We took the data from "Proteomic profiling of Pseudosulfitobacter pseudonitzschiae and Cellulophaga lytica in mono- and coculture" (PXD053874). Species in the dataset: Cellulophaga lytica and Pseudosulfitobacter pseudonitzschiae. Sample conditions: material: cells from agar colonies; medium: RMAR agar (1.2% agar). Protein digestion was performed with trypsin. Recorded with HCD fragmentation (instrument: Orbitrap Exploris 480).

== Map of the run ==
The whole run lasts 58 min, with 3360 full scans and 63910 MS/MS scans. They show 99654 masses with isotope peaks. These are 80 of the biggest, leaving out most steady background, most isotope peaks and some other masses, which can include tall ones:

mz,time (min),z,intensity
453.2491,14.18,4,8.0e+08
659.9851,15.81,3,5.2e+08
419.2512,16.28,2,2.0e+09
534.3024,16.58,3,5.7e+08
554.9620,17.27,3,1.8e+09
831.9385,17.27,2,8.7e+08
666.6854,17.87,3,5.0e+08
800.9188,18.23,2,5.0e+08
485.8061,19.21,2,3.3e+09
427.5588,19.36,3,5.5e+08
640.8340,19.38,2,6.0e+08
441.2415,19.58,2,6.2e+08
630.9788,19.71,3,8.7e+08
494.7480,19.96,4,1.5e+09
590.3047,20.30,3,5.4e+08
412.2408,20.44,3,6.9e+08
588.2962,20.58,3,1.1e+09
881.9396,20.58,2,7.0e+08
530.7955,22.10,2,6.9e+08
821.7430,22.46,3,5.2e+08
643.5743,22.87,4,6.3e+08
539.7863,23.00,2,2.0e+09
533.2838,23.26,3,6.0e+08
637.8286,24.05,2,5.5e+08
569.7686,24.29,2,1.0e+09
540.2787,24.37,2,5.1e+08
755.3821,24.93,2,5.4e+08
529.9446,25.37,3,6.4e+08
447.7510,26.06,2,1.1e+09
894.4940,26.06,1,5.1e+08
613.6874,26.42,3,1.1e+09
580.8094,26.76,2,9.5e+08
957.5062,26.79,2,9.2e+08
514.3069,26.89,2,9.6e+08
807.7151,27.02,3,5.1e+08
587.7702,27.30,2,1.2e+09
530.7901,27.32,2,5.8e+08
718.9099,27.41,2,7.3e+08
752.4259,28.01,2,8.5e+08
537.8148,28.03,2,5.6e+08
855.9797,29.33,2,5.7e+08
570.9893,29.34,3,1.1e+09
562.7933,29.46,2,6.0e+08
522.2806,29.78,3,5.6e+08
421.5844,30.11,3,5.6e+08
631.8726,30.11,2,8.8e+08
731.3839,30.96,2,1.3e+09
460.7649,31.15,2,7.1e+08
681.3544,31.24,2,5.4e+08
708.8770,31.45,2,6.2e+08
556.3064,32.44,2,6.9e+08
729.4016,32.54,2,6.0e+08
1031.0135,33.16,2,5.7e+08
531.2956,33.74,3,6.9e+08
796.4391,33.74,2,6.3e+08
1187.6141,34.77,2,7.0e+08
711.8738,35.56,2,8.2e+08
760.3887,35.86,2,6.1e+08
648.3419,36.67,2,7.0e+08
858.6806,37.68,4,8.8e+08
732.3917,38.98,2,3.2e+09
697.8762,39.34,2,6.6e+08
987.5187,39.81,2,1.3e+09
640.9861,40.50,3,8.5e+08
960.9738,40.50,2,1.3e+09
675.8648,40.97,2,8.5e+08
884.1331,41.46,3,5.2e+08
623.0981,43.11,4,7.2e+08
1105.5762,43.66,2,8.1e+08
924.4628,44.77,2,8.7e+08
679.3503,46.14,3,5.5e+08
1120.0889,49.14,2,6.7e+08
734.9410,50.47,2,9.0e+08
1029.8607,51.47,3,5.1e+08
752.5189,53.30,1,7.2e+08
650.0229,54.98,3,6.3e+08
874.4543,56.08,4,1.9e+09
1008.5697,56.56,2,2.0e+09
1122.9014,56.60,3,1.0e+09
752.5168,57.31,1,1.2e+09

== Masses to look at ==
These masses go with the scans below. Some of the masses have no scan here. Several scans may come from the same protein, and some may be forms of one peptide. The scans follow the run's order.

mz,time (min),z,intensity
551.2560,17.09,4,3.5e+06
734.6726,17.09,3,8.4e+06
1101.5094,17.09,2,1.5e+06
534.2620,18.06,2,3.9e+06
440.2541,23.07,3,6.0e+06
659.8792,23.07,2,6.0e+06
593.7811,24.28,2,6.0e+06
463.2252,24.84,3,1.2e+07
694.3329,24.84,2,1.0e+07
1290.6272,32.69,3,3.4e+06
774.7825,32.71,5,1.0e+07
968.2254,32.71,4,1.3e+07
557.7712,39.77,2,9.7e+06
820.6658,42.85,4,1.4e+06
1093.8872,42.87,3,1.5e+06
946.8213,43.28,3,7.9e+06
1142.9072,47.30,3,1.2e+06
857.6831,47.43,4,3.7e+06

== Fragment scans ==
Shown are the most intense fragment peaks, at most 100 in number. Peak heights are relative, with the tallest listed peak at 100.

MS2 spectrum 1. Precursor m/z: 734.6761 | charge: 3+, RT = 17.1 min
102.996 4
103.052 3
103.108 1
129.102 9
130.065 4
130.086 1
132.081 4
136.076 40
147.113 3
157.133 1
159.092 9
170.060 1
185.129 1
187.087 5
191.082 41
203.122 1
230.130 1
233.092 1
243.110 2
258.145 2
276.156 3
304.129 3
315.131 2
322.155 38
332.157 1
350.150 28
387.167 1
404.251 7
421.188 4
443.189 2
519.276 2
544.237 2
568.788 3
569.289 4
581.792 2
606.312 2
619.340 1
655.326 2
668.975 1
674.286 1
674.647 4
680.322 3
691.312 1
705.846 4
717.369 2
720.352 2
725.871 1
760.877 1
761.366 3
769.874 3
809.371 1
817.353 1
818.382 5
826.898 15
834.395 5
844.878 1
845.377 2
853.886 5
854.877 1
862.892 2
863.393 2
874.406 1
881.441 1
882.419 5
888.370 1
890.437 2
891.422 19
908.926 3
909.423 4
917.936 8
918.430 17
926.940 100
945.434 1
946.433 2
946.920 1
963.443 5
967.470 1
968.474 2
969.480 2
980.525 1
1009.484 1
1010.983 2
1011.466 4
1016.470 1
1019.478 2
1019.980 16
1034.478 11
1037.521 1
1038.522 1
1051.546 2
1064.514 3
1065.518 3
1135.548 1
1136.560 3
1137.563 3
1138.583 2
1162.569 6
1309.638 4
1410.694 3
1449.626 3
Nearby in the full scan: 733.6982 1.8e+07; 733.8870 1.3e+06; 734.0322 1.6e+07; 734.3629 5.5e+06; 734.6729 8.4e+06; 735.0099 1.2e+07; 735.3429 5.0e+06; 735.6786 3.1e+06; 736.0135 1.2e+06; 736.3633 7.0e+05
Fragment assignments: 147.113 [y1] | 276.156 [y2] | 404.251 [y3] | 519.276 [y4] | 606.312 [y5] | 720.352 [y6] | 834.395 [y7] | 963.443 [y8] | 1034.478 [y9] | 1162.569 [y10] | 581.792 [y10++] | 1309.638 [y11] | 655.326 [y11++] | 1410.694 [y12] | 705.846 [y12++] | 769.874 [y13++] | 826.898 [y14++] | 891.422 [y15++] | 926.940 [y16++] | 1019.980 [y17++] | 680.322 [y17+++] | 350.150 [b2] | 421.188 [b3] | 129.102 [y1-H2O] | 130.086 [y1-NH3] | 258.145 [y2-H2O] | 945.434 [y8-H2O] | 1016.470 [y9-H2O] | 760.877 [y13-H2O++] | 761.366 [y13-NH3++] | 818.382 [y14-NH3++] | 882.419 [y15-H2O++] | 917.936 [y16-H2O++] | 918.430 [y16-NH3++] | 1010.983 [y17-H2O++] | 1011.466 [y17-NH3++] | 322.155 [a2] | 243.110 [int NQ] | 315.131 [int AEN] | 387.167 [int WAE] | 443.189 [int AENQ] | 136.076 [Imm-Y] | 159.092 [Imm-W] | 946.433 [y8-H2O isotope]
Candidates, best first:
  YWAENQTFKAENNSDKEK (confidence 0.99)
Protein: Leucine--tRNA ligase (leuS, F0RDI9)

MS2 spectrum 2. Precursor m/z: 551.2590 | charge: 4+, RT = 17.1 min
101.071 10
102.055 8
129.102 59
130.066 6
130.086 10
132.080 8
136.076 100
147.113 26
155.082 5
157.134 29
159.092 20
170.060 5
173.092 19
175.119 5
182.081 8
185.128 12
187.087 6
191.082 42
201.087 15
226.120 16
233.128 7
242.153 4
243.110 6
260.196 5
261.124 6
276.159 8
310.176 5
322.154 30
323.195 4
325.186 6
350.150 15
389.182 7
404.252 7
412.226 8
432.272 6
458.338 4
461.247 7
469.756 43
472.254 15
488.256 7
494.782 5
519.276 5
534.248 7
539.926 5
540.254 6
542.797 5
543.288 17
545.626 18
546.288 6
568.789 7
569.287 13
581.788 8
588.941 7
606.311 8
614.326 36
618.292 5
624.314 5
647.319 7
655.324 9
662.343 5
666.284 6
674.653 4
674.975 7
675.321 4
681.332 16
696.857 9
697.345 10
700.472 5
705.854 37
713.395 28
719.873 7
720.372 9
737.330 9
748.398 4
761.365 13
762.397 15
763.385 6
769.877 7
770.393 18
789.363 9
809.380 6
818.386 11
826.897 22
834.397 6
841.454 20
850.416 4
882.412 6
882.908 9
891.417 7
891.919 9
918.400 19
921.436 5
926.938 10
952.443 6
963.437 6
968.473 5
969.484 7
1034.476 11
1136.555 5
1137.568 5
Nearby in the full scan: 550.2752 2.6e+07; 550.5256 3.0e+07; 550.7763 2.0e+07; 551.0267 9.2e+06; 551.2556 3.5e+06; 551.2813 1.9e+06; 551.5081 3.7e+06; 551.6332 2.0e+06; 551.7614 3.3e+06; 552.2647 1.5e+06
The same neutral mass as scan 1, in a different charge state and at about the same time. Shared peaks include that scan's y9, y10++, y11++, y12++, y13++, y14++, y15++ and y16++.
Fragment assignments: 147.113 [y1] | 276.159 [y2] | 404.252 [y3] | 519.276 [y4] | 606.311 [y5] | 834.397 [y7] | 963.437 [y8] | 1034.476 [y9] | 581.788 [y10++] | 655.324 [y11++] | 705.854 [y12++] | 769.877 [y13++] | 826.897 [y14++] | 891.417 [y15++] | 926.938 [y16++] | 618.292 [y16+++] | 350.150 [b2] | 129.102 [y1-H2O] | 130.086 [y1-NH3] | 130.066 [y2-NH3++] | 761.365 [y13-NH3++] | 818.386 [y14-NH3++] | 882.412 [y15-H2O++] | 882.908 [y15-NH3++] | 322.154 [a2] | 101.071 [Imm-Q] | 102.055 [Imm-E] | 136.076 [Imm-Y] | 159.092 [Imm-W] | 891.919 [y15++ isotope]
Candidates, best first:
  YWAENQTFKAENNSDKEK (confidence 0.99)
Protein: Leucine--tRNA ligase (leuS, F0RDI9)
Likely also present: YPQVAAPAER/2 at m/z 551.29, with 175.119 [y1] | 261.124 [b2] | 389.182 [b3] | 472.254 [y4] | 543.288 [y5] | 614.326 [y6] | 713.395 [y7] | 841.454 [y8]

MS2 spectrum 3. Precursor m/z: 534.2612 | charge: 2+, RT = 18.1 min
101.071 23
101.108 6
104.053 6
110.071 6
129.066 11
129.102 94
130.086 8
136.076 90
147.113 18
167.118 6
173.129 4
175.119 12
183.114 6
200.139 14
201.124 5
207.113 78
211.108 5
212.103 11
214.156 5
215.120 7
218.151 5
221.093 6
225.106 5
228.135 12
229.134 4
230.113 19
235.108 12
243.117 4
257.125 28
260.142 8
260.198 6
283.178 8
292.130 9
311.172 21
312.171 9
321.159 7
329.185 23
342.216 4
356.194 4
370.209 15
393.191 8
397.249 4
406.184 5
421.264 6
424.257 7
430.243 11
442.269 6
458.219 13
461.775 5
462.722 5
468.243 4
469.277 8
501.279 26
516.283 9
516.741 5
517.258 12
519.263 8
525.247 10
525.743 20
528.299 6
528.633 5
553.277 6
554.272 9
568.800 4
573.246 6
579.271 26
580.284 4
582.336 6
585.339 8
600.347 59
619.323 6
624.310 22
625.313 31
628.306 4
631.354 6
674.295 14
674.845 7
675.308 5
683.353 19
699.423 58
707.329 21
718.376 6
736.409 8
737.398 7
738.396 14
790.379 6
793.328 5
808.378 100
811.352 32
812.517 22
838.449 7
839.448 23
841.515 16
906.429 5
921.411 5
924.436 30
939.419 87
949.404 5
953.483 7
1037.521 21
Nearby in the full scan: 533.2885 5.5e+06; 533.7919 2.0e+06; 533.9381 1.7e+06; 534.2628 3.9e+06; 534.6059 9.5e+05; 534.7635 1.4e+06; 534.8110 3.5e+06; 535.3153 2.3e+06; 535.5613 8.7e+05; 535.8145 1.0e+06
Fragment assignments: 175.119 [y1] | 393.191 [y3] | 579.271 [y4] | 707.329 [y5] | 808.378 [y6] | 939.419 [y7] | 260.142 [b2] | 921.411 [y7-H2O] | 243.117 [b2-NH3] | 101.108 [a1] | 525.743 [p-NH3++] | 101.071 [Imm-Q] | 104.053 [Imm-M]
Candidates, best first:
  KMTQWSMR (confidence 0.99)
Protein: Leucine--tRNA ligase (leuS, F0RDI9)
Likely also present: GAQIVVATPGR/2 at m/z 534.81, with 129.066 [b2] | 257.125 [b3] | 370.209 [b4] | 430.243 [y4] | 469.277 [b5] | 501.279 [y5] | 600.347 [y6]

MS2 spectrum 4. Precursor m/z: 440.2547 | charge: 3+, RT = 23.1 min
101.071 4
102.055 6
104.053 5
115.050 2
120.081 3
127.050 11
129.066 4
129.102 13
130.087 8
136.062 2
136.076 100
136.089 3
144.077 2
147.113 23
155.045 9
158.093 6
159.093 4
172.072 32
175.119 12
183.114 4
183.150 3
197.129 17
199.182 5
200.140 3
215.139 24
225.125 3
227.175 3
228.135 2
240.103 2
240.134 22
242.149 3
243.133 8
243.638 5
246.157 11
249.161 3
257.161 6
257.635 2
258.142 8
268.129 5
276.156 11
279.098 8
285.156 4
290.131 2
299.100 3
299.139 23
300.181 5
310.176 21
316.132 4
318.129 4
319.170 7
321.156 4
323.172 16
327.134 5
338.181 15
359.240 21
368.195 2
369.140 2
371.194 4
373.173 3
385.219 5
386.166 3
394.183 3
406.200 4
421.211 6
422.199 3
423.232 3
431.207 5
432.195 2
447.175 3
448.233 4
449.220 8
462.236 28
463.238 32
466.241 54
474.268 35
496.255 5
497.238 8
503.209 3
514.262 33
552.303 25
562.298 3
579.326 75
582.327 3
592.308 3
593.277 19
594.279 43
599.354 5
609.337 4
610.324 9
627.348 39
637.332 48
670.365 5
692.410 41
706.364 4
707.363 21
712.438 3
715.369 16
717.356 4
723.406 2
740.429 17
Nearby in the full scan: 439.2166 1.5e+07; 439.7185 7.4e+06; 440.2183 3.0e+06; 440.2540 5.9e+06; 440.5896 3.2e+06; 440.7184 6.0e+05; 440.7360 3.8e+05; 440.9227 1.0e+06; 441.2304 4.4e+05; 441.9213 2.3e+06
Fragment assignments: 175.119 [y1] | 338.181 [y2] | 466.241 [y3] | 579.326 [y4] | 692.410 [y5] | 257.161 [b2] | 385.219 [b3] | 514.262 [b4] | 257.635 [b4++] | 627.348 [b5] | 740.429 [b6] | 158.093 [y1-NH3] | 321.156 [y2-NH3] | 448.233 [y3-H2O] | 562.298 [y4-NH3] | 240.134 [b2-NH3] | 368.195 [b3-NH3] | 496.255 [b4-H2O] | 497.238 [b4-NH3] | 609.337 [b5-H2O] | 610.324 [b5-NH3] | 723.406 [b6-NH3] | 599.354 [a5] | 712.438 [a6] | 371.194 [int QEI] | 386.166 [int QQE] | 101.071 [Imm-Q] | 102.055 [Imm-E] | 136.076 [Imm-Y]
Candidates, best first:
  KQQEILLQYR (confidence 0.99)
Protein: Leucine--tRNA ligase (leuS, F0RDI9)

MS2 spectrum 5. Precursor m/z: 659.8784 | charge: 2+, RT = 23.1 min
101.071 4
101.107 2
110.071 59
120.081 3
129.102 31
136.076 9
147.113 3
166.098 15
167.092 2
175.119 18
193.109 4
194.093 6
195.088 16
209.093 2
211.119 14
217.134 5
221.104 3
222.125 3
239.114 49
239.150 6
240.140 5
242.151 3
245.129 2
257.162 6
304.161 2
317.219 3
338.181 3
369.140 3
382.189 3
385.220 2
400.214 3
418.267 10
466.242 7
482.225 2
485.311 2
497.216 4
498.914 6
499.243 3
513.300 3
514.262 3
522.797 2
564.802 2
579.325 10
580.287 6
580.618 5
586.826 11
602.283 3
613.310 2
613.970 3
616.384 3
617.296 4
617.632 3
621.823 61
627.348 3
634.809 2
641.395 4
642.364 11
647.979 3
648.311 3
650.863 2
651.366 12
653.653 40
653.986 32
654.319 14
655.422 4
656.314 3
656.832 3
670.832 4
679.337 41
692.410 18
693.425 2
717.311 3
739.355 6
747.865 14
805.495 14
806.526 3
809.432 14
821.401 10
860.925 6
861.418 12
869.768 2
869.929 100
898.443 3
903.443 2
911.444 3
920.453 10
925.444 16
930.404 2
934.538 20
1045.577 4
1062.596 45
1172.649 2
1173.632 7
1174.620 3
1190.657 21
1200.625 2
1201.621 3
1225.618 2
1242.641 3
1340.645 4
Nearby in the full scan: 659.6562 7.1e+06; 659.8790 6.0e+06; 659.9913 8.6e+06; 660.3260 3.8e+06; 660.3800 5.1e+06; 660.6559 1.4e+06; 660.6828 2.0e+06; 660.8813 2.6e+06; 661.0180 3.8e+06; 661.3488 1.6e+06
The same neutral mass as scan 4, in a different charge state and at about the same time. Recurring here: scan 4's b3, b4, b5, y1, y2, y3, y4 and y5.
Fragment assignments: 175.119 [y1] | 338.181 [y2] | 466.242 [y3] | 579.325 [y4] | 692.410 [y5] | 805.495 [y6] | 934.538 [y7] | 1062.596 [y8] | 1190.657 [y9] | 257.162 [b2] | 385.220 [b3] | 514.262 [b4] | 627.348 [b5] | 1045.577 [y8-NH3] | 522.797 [y8-H2O++] | 1172.649 [y9-H2O] | 1173.632 [y9-NH3] | 586.826 [y9-H2O++] | 239.150 [b2-H2O] | 101.107 [a1] | 651.366 [p-NH3++] | 101.071 [Imm-Q] | 136.076 [Imm-Y]
Candidates, best first:
  KQQEILLQYR (confidence 0.99)
Protein: Leucine--tRNA ligase (leuS, F0RDI9)

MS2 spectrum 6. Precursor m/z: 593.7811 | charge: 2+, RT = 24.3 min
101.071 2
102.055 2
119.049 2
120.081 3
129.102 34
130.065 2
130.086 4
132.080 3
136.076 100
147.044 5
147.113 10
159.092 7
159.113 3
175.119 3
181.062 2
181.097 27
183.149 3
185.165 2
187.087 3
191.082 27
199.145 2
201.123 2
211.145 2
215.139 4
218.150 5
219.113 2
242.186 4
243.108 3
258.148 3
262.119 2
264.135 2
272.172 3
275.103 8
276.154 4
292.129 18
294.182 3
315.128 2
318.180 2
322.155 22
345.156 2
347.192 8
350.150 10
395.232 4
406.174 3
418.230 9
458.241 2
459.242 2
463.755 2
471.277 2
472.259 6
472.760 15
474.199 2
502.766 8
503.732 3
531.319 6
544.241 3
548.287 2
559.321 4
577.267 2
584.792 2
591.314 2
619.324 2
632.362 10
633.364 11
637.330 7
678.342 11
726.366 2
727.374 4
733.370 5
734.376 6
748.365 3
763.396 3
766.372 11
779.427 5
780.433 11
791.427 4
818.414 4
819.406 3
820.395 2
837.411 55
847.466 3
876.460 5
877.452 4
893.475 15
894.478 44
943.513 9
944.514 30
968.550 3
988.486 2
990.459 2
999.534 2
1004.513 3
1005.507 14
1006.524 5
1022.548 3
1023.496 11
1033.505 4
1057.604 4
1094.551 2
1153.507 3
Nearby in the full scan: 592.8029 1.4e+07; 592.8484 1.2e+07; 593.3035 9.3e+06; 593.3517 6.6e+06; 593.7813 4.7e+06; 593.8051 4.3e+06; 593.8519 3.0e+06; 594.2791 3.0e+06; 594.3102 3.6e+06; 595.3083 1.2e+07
Relative to scan 1, this peptide measures about 1015.46 Da lighter. Shared peaks include that scan's b2 and y1. Moved by the same mass: that scan's y11 to 294.182 (y2 here), y12 to 395.232 (y3 here).
Fragment assignments: 147.113 [y1] | 294.182 [y2] | 395.232 [y3] | 637.330 [y5] | 766.372 [y6] | 837.411 [y7] | 1023.496 [y8] | 350.150 [b2] | 129.102 [y1-H2O] | 130.086 [y1-NH3] | 619.324 [y5-H2O] | 748.365 [y6-H2O] | 819.406 [y7-H2O] | 503.732 [y8-NH3++] | 322.155 [a2] | 315.128 [int AEN] | 101.071 [Imm-Q] | 102.055 [Imm-E] | 120.081 [Imm-F] | 136.076 [Imm-Y] | 159.092 [Imm-W]
Candidates, best first:
  YWAENQTFK (confidence 0.99)
Protein: Leucine--tRNA ligase (leuS, F0RDI9)
Likely also present: YQNFTLAAEK/2 at m/z 592.80, with 276.154 [y2] | 292.129 [b2] | 347.192 [y3] | 406.174 [b3] | 418.230 [y4] | 632.362 [y6] | 779.427 [y7] | 893.475 [y8]

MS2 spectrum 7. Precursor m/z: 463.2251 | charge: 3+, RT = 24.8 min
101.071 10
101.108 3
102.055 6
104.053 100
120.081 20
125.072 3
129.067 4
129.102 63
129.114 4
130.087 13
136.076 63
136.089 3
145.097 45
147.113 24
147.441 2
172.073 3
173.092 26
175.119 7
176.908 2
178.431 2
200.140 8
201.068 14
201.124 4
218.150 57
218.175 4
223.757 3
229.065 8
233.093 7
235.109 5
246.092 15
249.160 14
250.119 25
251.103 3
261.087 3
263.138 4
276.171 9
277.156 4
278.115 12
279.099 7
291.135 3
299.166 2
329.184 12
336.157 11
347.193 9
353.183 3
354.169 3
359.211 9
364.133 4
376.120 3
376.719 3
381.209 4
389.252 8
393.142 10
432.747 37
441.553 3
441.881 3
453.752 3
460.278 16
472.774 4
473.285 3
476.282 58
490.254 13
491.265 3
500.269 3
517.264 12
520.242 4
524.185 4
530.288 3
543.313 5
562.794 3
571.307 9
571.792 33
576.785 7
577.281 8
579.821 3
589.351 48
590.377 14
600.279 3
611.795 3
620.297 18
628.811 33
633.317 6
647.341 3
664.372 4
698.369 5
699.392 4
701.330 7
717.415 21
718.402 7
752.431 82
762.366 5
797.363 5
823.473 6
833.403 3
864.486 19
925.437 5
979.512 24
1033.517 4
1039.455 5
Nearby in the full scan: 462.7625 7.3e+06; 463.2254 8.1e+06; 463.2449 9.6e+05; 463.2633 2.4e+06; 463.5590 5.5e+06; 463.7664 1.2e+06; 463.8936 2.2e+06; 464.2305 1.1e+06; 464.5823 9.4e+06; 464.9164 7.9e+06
Fragment assignments: 147.113 [y1] | 218.150 [y2] | 347.193 [y3] | 460.278 [y4] | 717.415 [y6] | 359.211 [y6++] | 864.486 [y7] | 432.747 [y7++] | 979.512 [y8] | 490.254 [y8++] | 571.792 [y9++] | 628.811 [y10++] | 246.092 [b2] | 524.185 [b4] | 129.102 [y1-H2O] | 130.087 [y1-NH3] | 200.140 [y2-H2O] | 201.124 [y2-NH3] | 329.184 [y3-H2O] | 571.307 [y5-H2O] | 620.297 [y10-NH3++] | 229.065 [b2-NH3] | 250.119 [int NY-CO] | 251.103 [int YD-CO] | 276.171 [int FK] | 278.115 [int NY] | 279.099 [int YD] | 393.142 [int NYD] | 500.269 [int KEIE] | 520.242 [int DFKE] | 101.108 [Imm-K] | 102.055 [Imm-E] | 104.053 [Imm-M] | 120.081 [Imm-F] | 136.076 [Imm-Y]
Candidates, best first:
  MNYDFKEIEAK (confidence 0.99)
Protein: Leucine--tRNA ligase (leuS, F0RDI9)
Likely also present: TAYLSLTR/2 at m/z 462.76, with 173.092 [b2] | 175.119 [y1] | 336.157 [b3] | 389.252 [y3] | 476.282 [y4] | 752.431 [y6] | 823.473 [y7]

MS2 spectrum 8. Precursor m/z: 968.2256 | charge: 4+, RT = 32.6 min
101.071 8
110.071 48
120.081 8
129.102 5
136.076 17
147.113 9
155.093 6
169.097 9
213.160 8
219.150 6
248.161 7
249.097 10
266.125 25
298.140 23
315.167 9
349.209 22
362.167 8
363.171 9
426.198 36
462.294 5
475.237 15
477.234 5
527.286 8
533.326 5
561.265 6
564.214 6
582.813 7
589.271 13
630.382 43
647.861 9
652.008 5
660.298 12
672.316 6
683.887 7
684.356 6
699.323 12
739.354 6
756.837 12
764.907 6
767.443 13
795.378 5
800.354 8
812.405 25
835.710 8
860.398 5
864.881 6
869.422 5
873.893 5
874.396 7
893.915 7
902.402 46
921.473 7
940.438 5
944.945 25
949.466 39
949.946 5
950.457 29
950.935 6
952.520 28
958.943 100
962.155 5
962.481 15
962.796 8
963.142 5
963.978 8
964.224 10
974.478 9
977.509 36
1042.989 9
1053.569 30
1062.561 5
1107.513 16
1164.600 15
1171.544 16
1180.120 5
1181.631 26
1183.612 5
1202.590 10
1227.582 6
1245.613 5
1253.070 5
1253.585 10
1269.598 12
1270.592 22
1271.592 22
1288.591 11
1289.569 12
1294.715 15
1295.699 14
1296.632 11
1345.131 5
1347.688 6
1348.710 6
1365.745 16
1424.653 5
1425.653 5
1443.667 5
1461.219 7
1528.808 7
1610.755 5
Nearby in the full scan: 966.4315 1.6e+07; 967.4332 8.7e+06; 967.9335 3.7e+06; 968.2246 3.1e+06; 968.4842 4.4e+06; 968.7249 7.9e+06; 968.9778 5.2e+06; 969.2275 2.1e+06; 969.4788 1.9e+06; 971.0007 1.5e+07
Fragment assignments: 147.113 [y1] | 248.161 [y2] | 349.209 [y3] | 462.294 [y4] | 533.326 [y5] | 630.382 [y6] | 767.443 [y7] | 952.520 [y9] | 1053.569 [y10] | 527.286 [y10++] | 1181.631 [y11] | 1294.715 [y12] | 647.861 [y12++] | 1365.745 [y13] | 1528.808 [y14] | 764.907 [y14++] | 977.509 [y18++] | 652.008 [y18+++] | 1062.561 [y20++] | 1461.219 [y27++] | 974.478 [y27+++] | 699.323 [b6] | 812.405 [b7] | 949.466 [b8] | 475.237 [b8++] | 756.837 [b13++] | 800.354 [b14++] | 873.893 [b15++] | 902.402 [b16++] | 958.943 [b17++] | 1042.989 [b19++] | 1107.513 [b20++] | 1171.544 [b21++] | 1253.070 [b22++] | 835.710 [b22+++] | 1288.591 [b23++] | 1345.131 [b24++] | 129.102 [y1-H2O] | 1164.600 [y11-NH3] | 795.378 [b7-NH3] | 864.881 [b15-H2O++] | 949.946 [b17-H2O++] | 921.473 [a8] | 963.978 [p-NH3++++] | 169.097 [int PA] | 213.160 [int VL] | 266.125 [int QH] | 298.140 [int PAE] | 426.198 [int PAEQ] | 564.214 [int PMGYD] | 660.298 [int PAEQYA] | 101.071 [Imm-Q] | 110.071 [Imm-H] | 120.081 [Imm-F] | 136.076 [Imm-Y] | 874.396 [b15++ isotope] | 964.224 [p-NH3++++ isotope]
Candidates, best first:
  H[Oxidation]QGFNVLHPMGYDSFGLPAEQYAIQTGQHPAITTK (confidence 0.65)
  HQGFNVLH[Oxidation]PMGYDSFGLPAEQYAIQTGQHPAITTK (confidence 0.30)
Protein: Leucine--tRNA ligase (leuS, F0RDI9)

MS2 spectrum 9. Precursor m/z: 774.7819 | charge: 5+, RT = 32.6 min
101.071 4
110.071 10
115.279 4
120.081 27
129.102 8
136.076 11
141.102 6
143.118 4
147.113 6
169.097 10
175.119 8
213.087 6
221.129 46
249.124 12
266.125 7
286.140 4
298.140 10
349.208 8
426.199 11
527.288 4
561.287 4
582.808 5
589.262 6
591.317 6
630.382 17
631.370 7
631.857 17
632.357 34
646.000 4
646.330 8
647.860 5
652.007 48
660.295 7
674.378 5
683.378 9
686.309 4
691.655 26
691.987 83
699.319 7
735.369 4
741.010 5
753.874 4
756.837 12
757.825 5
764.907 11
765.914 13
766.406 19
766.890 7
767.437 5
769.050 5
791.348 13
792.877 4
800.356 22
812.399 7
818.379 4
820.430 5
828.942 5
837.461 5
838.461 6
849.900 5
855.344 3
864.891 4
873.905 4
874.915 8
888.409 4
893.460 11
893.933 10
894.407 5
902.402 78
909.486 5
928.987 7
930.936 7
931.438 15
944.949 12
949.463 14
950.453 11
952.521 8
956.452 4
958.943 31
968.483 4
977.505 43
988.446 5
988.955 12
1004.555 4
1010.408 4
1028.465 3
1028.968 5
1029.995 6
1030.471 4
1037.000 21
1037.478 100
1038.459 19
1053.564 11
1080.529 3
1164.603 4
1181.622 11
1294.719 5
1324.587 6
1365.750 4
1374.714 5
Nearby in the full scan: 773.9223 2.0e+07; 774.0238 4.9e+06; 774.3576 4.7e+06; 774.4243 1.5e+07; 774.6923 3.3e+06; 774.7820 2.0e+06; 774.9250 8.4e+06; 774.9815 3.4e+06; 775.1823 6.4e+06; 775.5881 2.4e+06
Fragment assignments: 147.113 [y1] | 349.208 [y3] | 630.382 [y6] | 767.437 [y7] | 952.521 [y9] | 1053.564 [y10] | 527.288 [y10++] | 1181.622 [y11] | 591.317 [y11++] | 1294.719 [y12] | 647.860 [y12++] | 1365.750 [y13] | 683.378 [y13++] | 764.907 [y14++] | 828.942 [y15++] | 893.460 [y16++] | 928.987 [y17++] | 977.505 [y18++] | 652.007 [y18+++] | 266.125 [b2] | 699.319 [b12++] | 756.837 [b13++] | 800.356 [b14++] | 902.402 [b16++] | 958.943 [b17++] | 129.102 [y1-H2O] | 1164.603 [y11-NH3] | 582.808 [y11-NH3++] | 674.378 [y13-H2O++] | 820.430 [y15-NH3++] | 791.348 [b14-H2O++] | 864.891 [b15-H2O++] | 298.140 [int PAE] | 426.199 [int PAEQ] | 589.262 [int PAEQY] | 660.295 [int PAEQYA] | 101.071 [Imm-Q] | 110.071 [Imm-H] | 120.081 [Imm-F] | 136.076 [Imm-Y]
Candidates, best first:
  HQGFNVLHPM[Oxidation]GYDSFGLPAEQYAIQTGQHPAITTK (confidence 0.60)
  H[Oxidation]QGFNVLHPMGYDSFGLPAEQYAIQTGQHPAITTK (confidence 0.30)
  HQGFNVLH[Oxidation]PMGYDSFGLPAEQYAIQTGQHPAITTK (confidence 0.10)
Protein: Leucine--tRNA ligase (leuS, F0RDI9)

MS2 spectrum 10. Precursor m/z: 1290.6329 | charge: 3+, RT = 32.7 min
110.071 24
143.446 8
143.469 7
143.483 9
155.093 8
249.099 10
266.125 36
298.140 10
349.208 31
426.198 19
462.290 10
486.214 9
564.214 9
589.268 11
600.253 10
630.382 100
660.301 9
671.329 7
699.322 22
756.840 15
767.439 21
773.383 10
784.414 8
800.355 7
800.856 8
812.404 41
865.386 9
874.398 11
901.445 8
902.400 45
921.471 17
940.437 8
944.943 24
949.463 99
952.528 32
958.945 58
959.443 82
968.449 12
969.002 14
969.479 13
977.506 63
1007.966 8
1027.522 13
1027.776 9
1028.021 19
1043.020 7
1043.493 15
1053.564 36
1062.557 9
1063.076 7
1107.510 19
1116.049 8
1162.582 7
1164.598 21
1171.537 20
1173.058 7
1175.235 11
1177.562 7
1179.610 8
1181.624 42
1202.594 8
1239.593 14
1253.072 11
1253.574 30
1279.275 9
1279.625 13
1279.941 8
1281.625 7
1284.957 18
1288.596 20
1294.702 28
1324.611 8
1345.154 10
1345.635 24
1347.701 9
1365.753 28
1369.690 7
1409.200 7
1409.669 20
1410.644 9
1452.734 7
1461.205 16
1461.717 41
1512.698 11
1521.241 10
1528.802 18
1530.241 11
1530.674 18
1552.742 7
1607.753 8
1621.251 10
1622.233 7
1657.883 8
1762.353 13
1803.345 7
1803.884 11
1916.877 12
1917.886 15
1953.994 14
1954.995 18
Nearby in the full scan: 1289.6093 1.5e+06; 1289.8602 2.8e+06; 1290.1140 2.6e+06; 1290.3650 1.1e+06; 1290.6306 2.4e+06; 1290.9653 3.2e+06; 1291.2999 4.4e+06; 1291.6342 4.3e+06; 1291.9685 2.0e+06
Fragment assignments: 349.208 [y3] | 462.290 [y4] | 630.382 [y6] | 767.439 [y7] | 952.528 [y9] | 1053.564 [y10] | 1181.624 [y11] | 1294.702 [y12] | 1365.753 [y13] | 1528.802 [y14] | 1953.994 [y18] | 977.506 [y18++] | 1062.557 [y20++] | 1179.610 [y22++] | 1461.205 [y27++] | 486.214 [b4] | 600.253 [b5] | 699.322 [b6] | 812.404 [b7] | 949.463 [b8] | 1177.562 [b10] | 756.840 [b13++] | 800.355 [b14++] | 902.400 [b16++] | 1916.877 [b17] | 958.945 [b17++] | 1107.510 [b20++] | 1171.537 [b21++] | 1253.072 [b22++] | 1288.596 [b23++] | 1164.598 [y11-NH3] | 969.002 [y18-NH3++] | 1521.241 [y28-NH3++] | 865.386 [b15-NH3++] | 1803.345 [b33-NH3++] | 671.329 [a6] | 784.414 [a7] | 921.471 [a8] | 1284.957 [p-NH3+++] | 266.125 [int QH] | 298.140 [int PAE] | 426.198 [int PAEQ] | 564.214 [int PMGYD] | 660.301 [int PAEQYA] | 110.071 [Imm-H] | 800.856 [b14++ isotope] | 959.443 [b17++ isotope] | 1253.574 [b22++ isotope] | 1461.717 [y27++ isotope] | 1917.886 [b17 isotope] | 1954.995 [y18 isotope]
Candidates, best first:
  H[Oxidation]QGFNVLHPMGYDSFGLPAEQYAIQTGQHPAITTK (confidence 0.98)
Protein: Leucine--tRNA ligase (leuS, F0RDI9)

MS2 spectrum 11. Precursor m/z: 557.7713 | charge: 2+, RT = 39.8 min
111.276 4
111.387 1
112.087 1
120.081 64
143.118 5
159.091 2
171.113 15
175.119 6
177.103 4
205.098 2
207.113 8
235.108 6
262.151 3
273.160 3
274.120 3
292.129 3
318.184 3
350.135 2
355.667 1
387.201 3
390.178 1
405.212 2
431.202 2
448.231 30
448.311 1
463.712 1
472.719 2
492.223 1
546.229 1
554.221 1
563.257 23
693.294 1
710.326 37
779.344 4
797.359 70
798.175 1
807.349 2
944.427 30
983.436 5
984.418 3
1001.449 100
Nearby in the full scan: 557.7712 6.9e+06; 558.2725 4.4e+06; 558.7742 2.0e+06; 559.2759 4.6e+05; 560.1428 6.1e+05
Fragment assignments: 175.119 [y1] | 262.151 [y2] | 448.231 [y3] | 563.257 [y4] | 710.326 [y5] | 355.667 [y5++] | 797.359 [y6] | 944.427 [y7] | 472.719 [y7++] | 1001.449 [y8] | 171.113 [b2] | 318.184 [b3] | 405.212 [b4] | 431.202 [y3-NH3] | 546.229 [y4-NH3] | 693.294 [y5-NH3] | 779.344 [y6-H2O] | 390.178 [y6-H2O++] | 463.712 [y7-H2O++] | 983.436 [y8-H2O] | 984.418 [y8-NH3] | 492.223 [y8-H2O++] | 387.201 [b4-H2O] | 143.118 [a2] | 177.103 [int GF-CO] | 205.098 [int GF] | 207.113 [int FS-CO] | 235.108 [int FS] | 274.120 [int WS] | 292.129 [int GFS] | 350.135 [int SFD] | 112.087 [Imm-R-NH3] | 120.081 [Imm-F] | 159.091 [Imm-W]
Candidates, best first:
  IGFSFDWSR (confidence 0.99)
Protein: Leucine--tRNA ligase (leuS, F0RDI9)

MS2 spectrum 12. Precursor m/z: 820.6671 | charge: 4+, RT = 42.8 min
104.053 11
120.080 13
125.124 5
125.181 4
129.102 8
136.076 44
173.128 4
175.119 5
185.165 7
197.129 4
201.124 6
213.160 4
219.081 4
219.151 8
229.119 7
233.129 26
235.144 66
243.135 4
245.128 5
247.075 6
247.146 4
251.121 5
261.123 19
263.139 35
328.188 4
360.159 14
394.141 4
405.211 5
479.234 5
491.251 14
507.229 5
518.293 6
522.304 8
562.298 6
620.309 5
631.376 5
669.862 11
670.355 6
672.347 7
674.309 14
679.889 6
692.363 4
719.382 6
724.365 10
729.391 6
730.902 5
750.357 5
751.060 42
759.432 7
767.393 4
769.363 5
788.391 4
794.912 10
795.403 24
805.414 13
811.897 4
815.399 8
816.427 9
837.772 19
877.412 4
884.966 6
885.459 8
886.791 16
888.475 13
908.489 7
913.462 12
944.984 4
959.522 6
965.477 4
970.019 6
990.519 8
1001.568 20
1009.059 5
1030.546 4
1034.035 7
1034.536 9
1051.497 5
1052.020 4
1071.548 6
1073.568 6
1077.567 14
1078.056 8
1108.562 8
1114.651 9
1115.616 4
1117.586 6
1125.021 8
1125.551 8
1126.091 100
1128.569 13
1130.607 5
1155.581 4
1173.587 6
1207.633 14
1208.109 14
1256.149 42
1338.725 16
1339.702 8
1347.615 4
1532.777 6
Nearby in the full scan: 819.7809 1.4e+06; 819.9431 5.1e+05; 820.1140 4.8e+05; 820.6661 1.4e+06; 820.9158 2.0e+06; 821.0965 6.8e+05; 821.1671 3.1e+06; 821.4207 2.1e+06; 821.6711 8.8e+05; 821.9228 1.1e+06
Fragment assignments: 175.119 [y1] | 522.304 [y4] | 724.365 [y6] | 795.403 [y7] | 908.489 [y8] | 1071.548 [y9] | 1128.569 [y10] | 1338.725 [y12] | 669.862 [y12++] | 1532.777 [y14] | 816.427 [y15++] | 884.966 [y16++] | 970.019 [y18++] | 1034.035 [y20++] | 1077.567 [y21++] | 1126.091 [y22++] | 751.060 [y22+++] | 1207.633 [y23++] | 805.414 [y23+++] | 1256.149 [y24++] | 837.772 [y24+++] | 886.791 [y25+++] | 263.139 [b2] | 491.251 [b4] | 769.363 [b6] | 620.309 [y5-NH3] | 729.391 [y13-H2O++] | 1117.586 [y22-NH3++] | 245.128 [b2-H2O] | 235.144 [a2] | 185.165 [int VL-CO] | 201.124 [int LD-CO] | 213.160 [int VL] | 219.081 [int DM-CO] | 229.119 [int LD] | 233.129 [int PY-CO] | 247.075 [int DM] | 261.123 [int PY] | 328.188 [int VLD] | 360.159 [int LDM] | 507.229 [int LDMF] | 104.053 [Imm-M] | 120.080 [Imm-F] | 136.076 [Imm-Y] | 1034.536 [y20++ isotope]
Candidates, best first:
  YVLDMFPYPSGAGLHVGHPLGYIASDIYAR (confidence 0.99)
Protein: Leucine--tRNA ligase (leuS, F0RDI9)

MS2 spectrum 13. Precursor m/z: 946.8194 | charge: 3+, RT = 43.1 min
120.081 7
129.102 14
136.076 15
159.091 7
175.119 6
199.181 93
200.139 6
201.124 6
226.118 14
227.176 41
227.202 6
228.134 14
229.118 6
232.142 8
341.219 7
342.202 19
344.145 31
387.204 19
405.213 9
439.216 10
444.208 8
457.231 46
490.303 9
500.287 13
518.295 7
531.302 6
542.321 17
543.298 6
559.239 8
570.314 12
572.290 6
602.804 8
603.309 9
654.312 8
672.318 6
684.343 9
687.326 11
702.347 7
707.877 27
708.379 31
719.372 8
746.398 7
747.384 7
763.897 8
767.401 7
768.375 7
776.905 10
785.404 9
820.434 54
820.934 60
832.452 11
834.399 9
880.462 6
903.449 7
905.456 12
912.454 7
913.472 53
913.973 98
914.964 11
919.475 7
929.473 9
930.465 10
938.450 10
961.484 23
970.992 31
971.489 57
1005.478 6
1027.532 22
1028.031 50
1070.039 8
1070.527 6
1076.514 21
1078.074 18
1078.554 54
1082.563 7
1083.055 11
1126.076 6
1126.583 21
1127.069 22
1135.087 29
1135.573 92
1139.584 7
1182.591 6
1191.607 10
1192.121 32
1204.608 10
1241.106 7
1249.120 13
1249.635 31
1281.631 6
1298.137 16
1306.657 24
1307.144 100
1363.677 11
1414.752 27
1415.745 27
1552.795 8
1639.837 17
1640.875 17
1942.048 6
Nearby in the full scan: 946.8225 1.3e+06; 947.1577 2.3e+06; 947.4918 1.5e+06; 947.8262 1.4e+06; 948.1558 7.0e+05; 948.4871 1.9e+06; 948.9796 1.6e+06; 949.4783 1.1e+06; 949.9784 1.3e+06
Fragment assignments: 175.119 [y1] | 232.142 [y2] | 531.302 [y4] | 746.398 [y6] | 961.484 [y8] | 1076.514 [y9] | 1204.608 [y10] | 602.804 [y10++] | 1414.752 [y12] | 707.877 [y12++] | 1639.837 [y14] | 820.434 [y14++] | 913.472 [y15++] | 970.992 [y16++] | 1027.532 [y17++] | 1135.087 [y19++] | 1191.607 [y20++] | 1249.120 [y21++] | 1306.657 [y22++] | 227.176 [b2] | 342.202 [b3] | 457.231 [b4] | 570.314 [b5] | 684.343 [b6] | 785.404 [b7] | 1126.076 [y19-H2O++] | 1298.137 [y22-NH3++] | 439.216 [b4-H2O] | 767.401 [b7-H2O] | 768.375 [b7-NH3] | 880.462 [b8-H2O] | 1182.591 [b10-NH3] | 930.465 [b16-H2O++] | 199.181 [a2] | 542.321 [a5] | 344.145 [int LDD] | 444.208 [int DLNT] | 159.091 [Imm-W] | 603.309 [y10++ isotope] | 708.379 [y12++ isotope] | 820.934 [y14++ isotope] | 913.973 [y15++ isotope] | 971.489 [y16++ isotope] | 1028.031 [y17++ isotope] | 1415.745 [y12 isotope]
Candidates, best first:
  LLDDLNTIDWPQPLKDSQTNWIGR (confidence 0.99)
Protein: Leucine--tRNA ligase (leuS, F0RDI9)

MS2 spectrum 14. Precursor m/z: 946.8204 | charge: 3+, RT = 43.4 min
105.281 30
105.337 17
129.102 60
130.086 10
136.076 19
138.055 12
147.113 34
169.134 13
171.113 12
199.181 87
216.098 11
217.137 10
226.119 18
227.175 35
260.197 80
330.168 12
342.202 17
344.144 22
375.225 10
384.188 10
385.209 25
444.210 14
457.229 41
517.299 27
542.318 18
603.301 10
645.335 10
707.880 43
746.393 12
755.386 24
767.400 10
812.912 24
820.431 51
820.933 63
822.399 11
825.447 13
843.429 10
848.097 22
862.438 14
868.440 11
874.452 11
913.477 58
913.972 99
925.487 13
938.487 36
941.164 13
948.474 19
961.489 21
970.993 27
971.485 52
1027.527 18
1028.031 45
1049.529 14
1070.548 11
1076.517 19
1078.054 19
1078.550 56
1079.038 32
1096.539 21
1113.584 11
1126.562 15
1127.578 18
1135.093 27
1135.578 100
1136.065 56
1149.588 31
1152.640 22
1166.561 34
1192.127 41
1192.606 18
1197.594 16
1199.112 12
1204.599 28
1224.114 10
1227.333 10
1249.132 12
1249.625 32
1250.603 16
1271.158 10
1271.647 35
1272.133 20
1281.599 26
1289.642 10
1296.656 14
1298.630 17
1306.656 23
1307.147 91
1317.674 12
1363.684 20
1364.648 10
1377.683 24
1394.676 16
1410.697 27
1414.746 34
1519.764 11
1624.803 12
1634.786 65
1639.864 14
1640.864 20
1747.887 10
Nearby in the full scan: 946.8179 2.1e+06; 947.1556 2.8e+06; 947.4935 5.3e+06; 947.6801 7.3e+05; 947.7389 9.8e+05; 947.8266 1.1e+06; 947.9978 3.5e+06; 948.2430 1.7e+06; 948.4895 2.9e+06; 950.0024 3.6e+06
Same precursor as scan 13 and at about the same time. Shared peaks include that scan's y14, y14++, y15++, y16++, y17++, y19++, y21++ and y22++.
Fragment assignments: 645.335 [y5] | 746.393 [y6] | 874.452 [y7] | 961.489 [y8] | 1076.517 [y9] | 1204.599 [y10] | 1317.674 [y11] | 1414.746 [y12] | 707.880 [y12++] | 1639.864 [y14] | 820.431 [y14++] | 913.477 [y15++] | 970.993 [y16++] | 1027.527 [y17++] | 1078.054 [y18++] | 1135.093 [y19++] | 1249.132 [y21++] | 1306.656 [y22++] | 227.175 [b2] | 342.202 [b3] | 457.229 [b4] | 1296.656 [b11] | 1126.562 [y19-NH3++] | 767.400 [b7-H2O] | 199.181 [a2] | 330.168 [int TID] | 344.144 [int LDD] | 444.210 [int DLNT] | 820.933 [y14++ isotope] | 913.972 [y15++ isotope] | 1249.625 [y21++ isotope] | 1640.864 [y14 isotope]
Candidates, best first:
  LLDDLNTIDWPQPLKDSQTNWIGR (confidence 0.99)
Protein: Leucine--tRNA ligase (leuS, F0RDI9)

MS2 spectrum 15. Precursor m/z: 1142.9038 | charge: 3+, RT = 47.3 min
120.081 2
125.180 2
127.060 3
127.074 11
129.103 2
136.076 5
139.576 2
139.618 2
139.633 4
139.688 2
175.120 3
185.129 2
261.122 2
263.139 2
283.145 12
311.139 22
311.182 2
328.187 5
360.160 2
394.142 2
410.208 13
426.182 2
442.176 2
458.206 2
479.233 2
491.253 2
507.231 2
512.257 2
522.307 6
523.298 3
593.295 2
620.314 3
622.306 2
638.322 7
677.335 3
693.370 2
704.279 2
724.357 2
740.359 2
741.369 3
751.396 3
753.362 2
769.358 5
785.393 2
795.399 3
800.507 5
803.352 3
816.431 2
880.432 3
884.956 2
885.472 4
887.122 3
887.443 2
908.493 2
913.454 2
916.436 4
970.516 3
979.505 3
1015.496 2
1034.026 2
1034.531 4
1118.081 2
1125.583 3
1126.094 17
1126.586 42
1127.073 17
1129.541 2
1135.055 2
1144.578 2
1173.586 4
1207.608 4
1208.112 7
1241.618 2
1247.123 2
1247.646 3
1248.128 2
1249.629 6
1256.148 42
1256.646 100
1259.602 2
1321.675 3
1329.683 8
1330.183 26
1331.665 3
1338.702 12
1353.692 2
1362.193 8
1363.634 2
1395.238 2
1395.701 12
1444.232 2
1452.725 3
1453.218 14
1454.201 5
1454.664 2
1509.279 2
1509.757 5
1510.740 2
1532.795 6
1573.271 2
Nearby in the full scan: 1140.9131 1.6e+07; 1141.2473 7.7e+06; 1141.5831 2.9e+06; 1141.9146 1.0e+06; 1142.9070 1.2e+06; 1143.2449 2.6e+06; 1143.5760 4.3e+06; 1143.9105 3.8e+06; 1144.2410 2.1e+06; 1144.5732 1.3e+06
Compared with scan 12, the neutral mass is about 147.05 Da heavier. The peaks in common include scan 12's y12, y14, y15++, y16++, y20++, y22++, y23++ and y24++.
Fragment assignments: 175.120 [y1] | 522.307 [y4] | 724.357 [y6] | 795.399 [y7] | 908.493 [y8] | 1338.702 [y12] | 1532.795 [y14] | 816.431 [y15++] | 884.956 [y16++] | 1034.026 [y20++] | 1126.094 [y22++] | 1207.608 [y23++] | 1256.148 [y24++] | 1329.683 [y25++] | 1452.725 [y27++] | 1509.279 [y28++] | 311.139 [b2] | 410.208 [b3] | 523.298 [b4] | 638.322 [b5] | 769.358 [b6] | 916.436 [b7] | 1395.701 [b26++] | 1453.218 [b27++] | 1509.757 [b28++] | 1321.675 [y12-NH3] | 1247.123 [y24-H2O++] | 1247.646 [y24-NH3++] | 620.314 [b5-H2O] | 1444.232 [b27-H2O++] | 283.145 [a2] | 741.369 [a6] | 328.187 [int VLD] | 360.160 [int LDM] | 394.142 [int DMF] | 491.253 [int YVLD] | 507.231 [int LDMF] | 120.081 [Imm-F] | 136.076 [Imm-Y] | 1034.531 [y20++ isotope] | 1126.586 [y22++ isotope] | 1208.112 [y23++ isotope] | 1256.646 [y24++ isotope]
Candidates, best first:
  FYVLDMFPYPSGAGLHVGHPLGYIASDIYAR (confidence 0.99)
Protein: Leucine--tRNA ligase (leuS, F0RDI9)

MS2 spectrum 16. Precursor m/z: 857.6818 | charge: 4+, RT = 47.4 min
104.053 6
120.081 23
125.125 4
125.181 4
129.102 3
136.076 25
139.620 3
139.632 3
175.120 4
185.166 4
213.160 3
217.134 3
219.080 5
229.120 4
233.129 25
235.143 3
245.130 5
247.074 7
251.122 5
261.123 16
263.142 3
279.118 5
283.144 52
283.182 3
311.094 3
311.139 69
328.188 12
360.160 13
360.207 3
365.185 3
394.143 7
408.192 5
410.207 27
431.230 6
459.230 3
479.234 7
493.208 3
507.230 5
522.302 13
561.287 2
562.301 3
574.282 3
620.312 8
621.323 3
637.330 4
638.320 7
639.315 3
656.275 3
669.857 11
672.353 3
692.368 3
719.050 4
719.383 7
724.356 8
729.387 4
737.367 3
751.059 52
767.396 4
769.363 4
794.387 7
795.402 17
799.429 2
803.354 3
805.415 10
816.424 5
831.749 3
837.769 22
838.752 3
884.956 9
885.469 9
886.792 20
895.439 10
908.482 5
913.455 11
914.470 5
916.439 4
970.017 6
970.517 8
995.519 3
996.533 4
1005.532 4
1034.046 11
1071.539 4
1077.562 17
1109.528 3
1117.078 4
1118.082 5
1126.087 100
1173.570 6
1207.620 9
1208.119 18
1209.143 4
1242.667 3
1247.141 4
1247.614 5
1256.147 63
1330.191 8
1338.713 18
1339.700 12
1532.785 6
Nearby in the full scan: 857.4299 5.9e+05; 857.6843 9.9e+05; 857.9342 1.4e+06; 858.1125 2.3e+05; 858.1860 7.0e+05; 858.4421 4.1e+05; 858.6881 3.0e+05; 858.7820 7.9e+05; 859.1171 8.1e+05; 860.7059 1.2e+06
Fragment assignments: 175.120 [y1] | 522.302 [y4] | 637.330 [y5] | 724.356 [y6] | 795.402 [y7] | 908.482 [y8] | 1071.539 [y9] | 621.323 [y11++] | 1338.713 [y12] | 669.857 [y12++] | 1532.785 [y14] | 816.424 [y15++] | 884.956 [y16++] | 970.017 [y18++] | 1005.532 [y19++] | 1034.046 [y20++] | 1077.562 [y21++] | 1126.087 [y22++] | 751.059 [y22+++] | 1207.620 [y23++] | 805.415 [y23+++] | 1256.147 [y24++] | 837.769 [y24+++] | 886.792 [y25+++] | 311.139 [b2] | 410.207 [b3] | 638.320 [b5] | 769.363 [b6] | 916.439 [b7] | 729.387 [y13-H2O++] | 996.533 [y19-H2O++] | 1117.078 [y22-H2O++] | 1247.141 [y24-H2O++] | 620.312 [b5-H2O] | 283.144 [a2] | 185.166 [int VL-CO] | 213.160 [int VL] | 217.134 [int FP-CO] | 219.080 [int DM-CO] | 229.120 [int LD] | 233.129 [int PY-CO] | 235.143 [int YV-CO] | 245.130 [int FP] | 247.074 [int DM] | 251.122 [int MF-CO] | 261.123 [int PY] | 263.142 [int YV] | 279.118 [int MF] | 328.188 [int VLD] | 360.160 [int LDM] | 394.143 [int DMF] | 408.192 [int FPY] | 431.230 [int PLGY] | 459.230 [int VLDM] | 507.230 [int LDMF] | 104.053 [Imm-M] | 120.081 [Imm-F] | 136.076 [Imm-Y] | 970.517 [y18++ isotope] | 1208.119 [y23++ isotope]
Candidates, best first:
  FYVLDMFPYPSGAGLHVGHPLGYIASDIYAR isolated at M+1 (confidence 0.99)
Protein: Leucine--tRNA ligase (leuS, F0RDI9)

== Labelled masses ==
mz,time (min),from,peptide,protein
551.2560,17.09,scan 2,YWAENQTFKAENNSDKEK,leuS
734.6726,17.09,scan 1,YWAENQTFKAENNSDKEK,leuS
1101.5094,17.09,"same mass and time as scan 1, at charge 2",YWAENQTFKAENNSDKEK,leuS
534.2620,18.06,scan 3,KMTQWSMR,leuS
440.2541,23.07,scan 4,KQQEILLQYR,leuS
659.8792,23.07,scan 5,KQQEILLQYR,leuS
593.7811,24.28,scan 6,YWAENQTFK,leuS
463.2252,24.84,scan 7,MNYDFKEIEAK,leuS
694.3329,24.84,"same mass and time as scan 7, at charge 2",MNYDFKEIEAK,leuS
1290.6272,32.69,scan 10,H[Oxidation]QGFNVLHPMGYDSFGLPAEQYAIQTGQHPAITTK,leuS
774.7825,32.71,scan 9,HQGFNVLHPM[Oxidation]GYDSFGLPAEQYAIQTGQHPAITTK (site uncertain),leuS
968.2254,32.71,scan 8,H[Oxidation]QGFNVLHPMGYDSFGLPAEQYAIQTGQHPAITTK (site uncertain),leuS
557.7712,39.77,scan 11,IGFSFDWSR,leuS
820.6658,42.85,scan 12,YVLDMFPYPSGAGLHVGHPLGYIASDIYAR,leuS
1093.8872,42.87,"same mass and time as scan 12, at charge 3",YVLDMFPYPSGAGLHVGHPLGYIASDIYAR,leuS
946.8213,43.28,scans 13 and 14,LLDDLNTIDWPQPLKDSQTNWIGR,leuS
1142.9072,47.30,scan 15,FYVLDMFPYPSGAGLHVGHPLGYIASDIYAR,leuS
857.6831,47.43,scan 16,FYVLDMFPYPSGAGLHVGHPLGYIASDIYAR isolated at M+1,leuS

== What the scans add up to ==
- Scans 1, 2, 3, 4, 5, 6, 7, 8, 9, 10, 11, 12, 13, 14, 15 and 16: 10 peptides of Leucine--tRNA ligase (leuS, F0RDI9). These scans cover residues 1-11, 15-63, 67-101, 114-122, 195-204, 244-251 and 259-282 of its 1017 residues.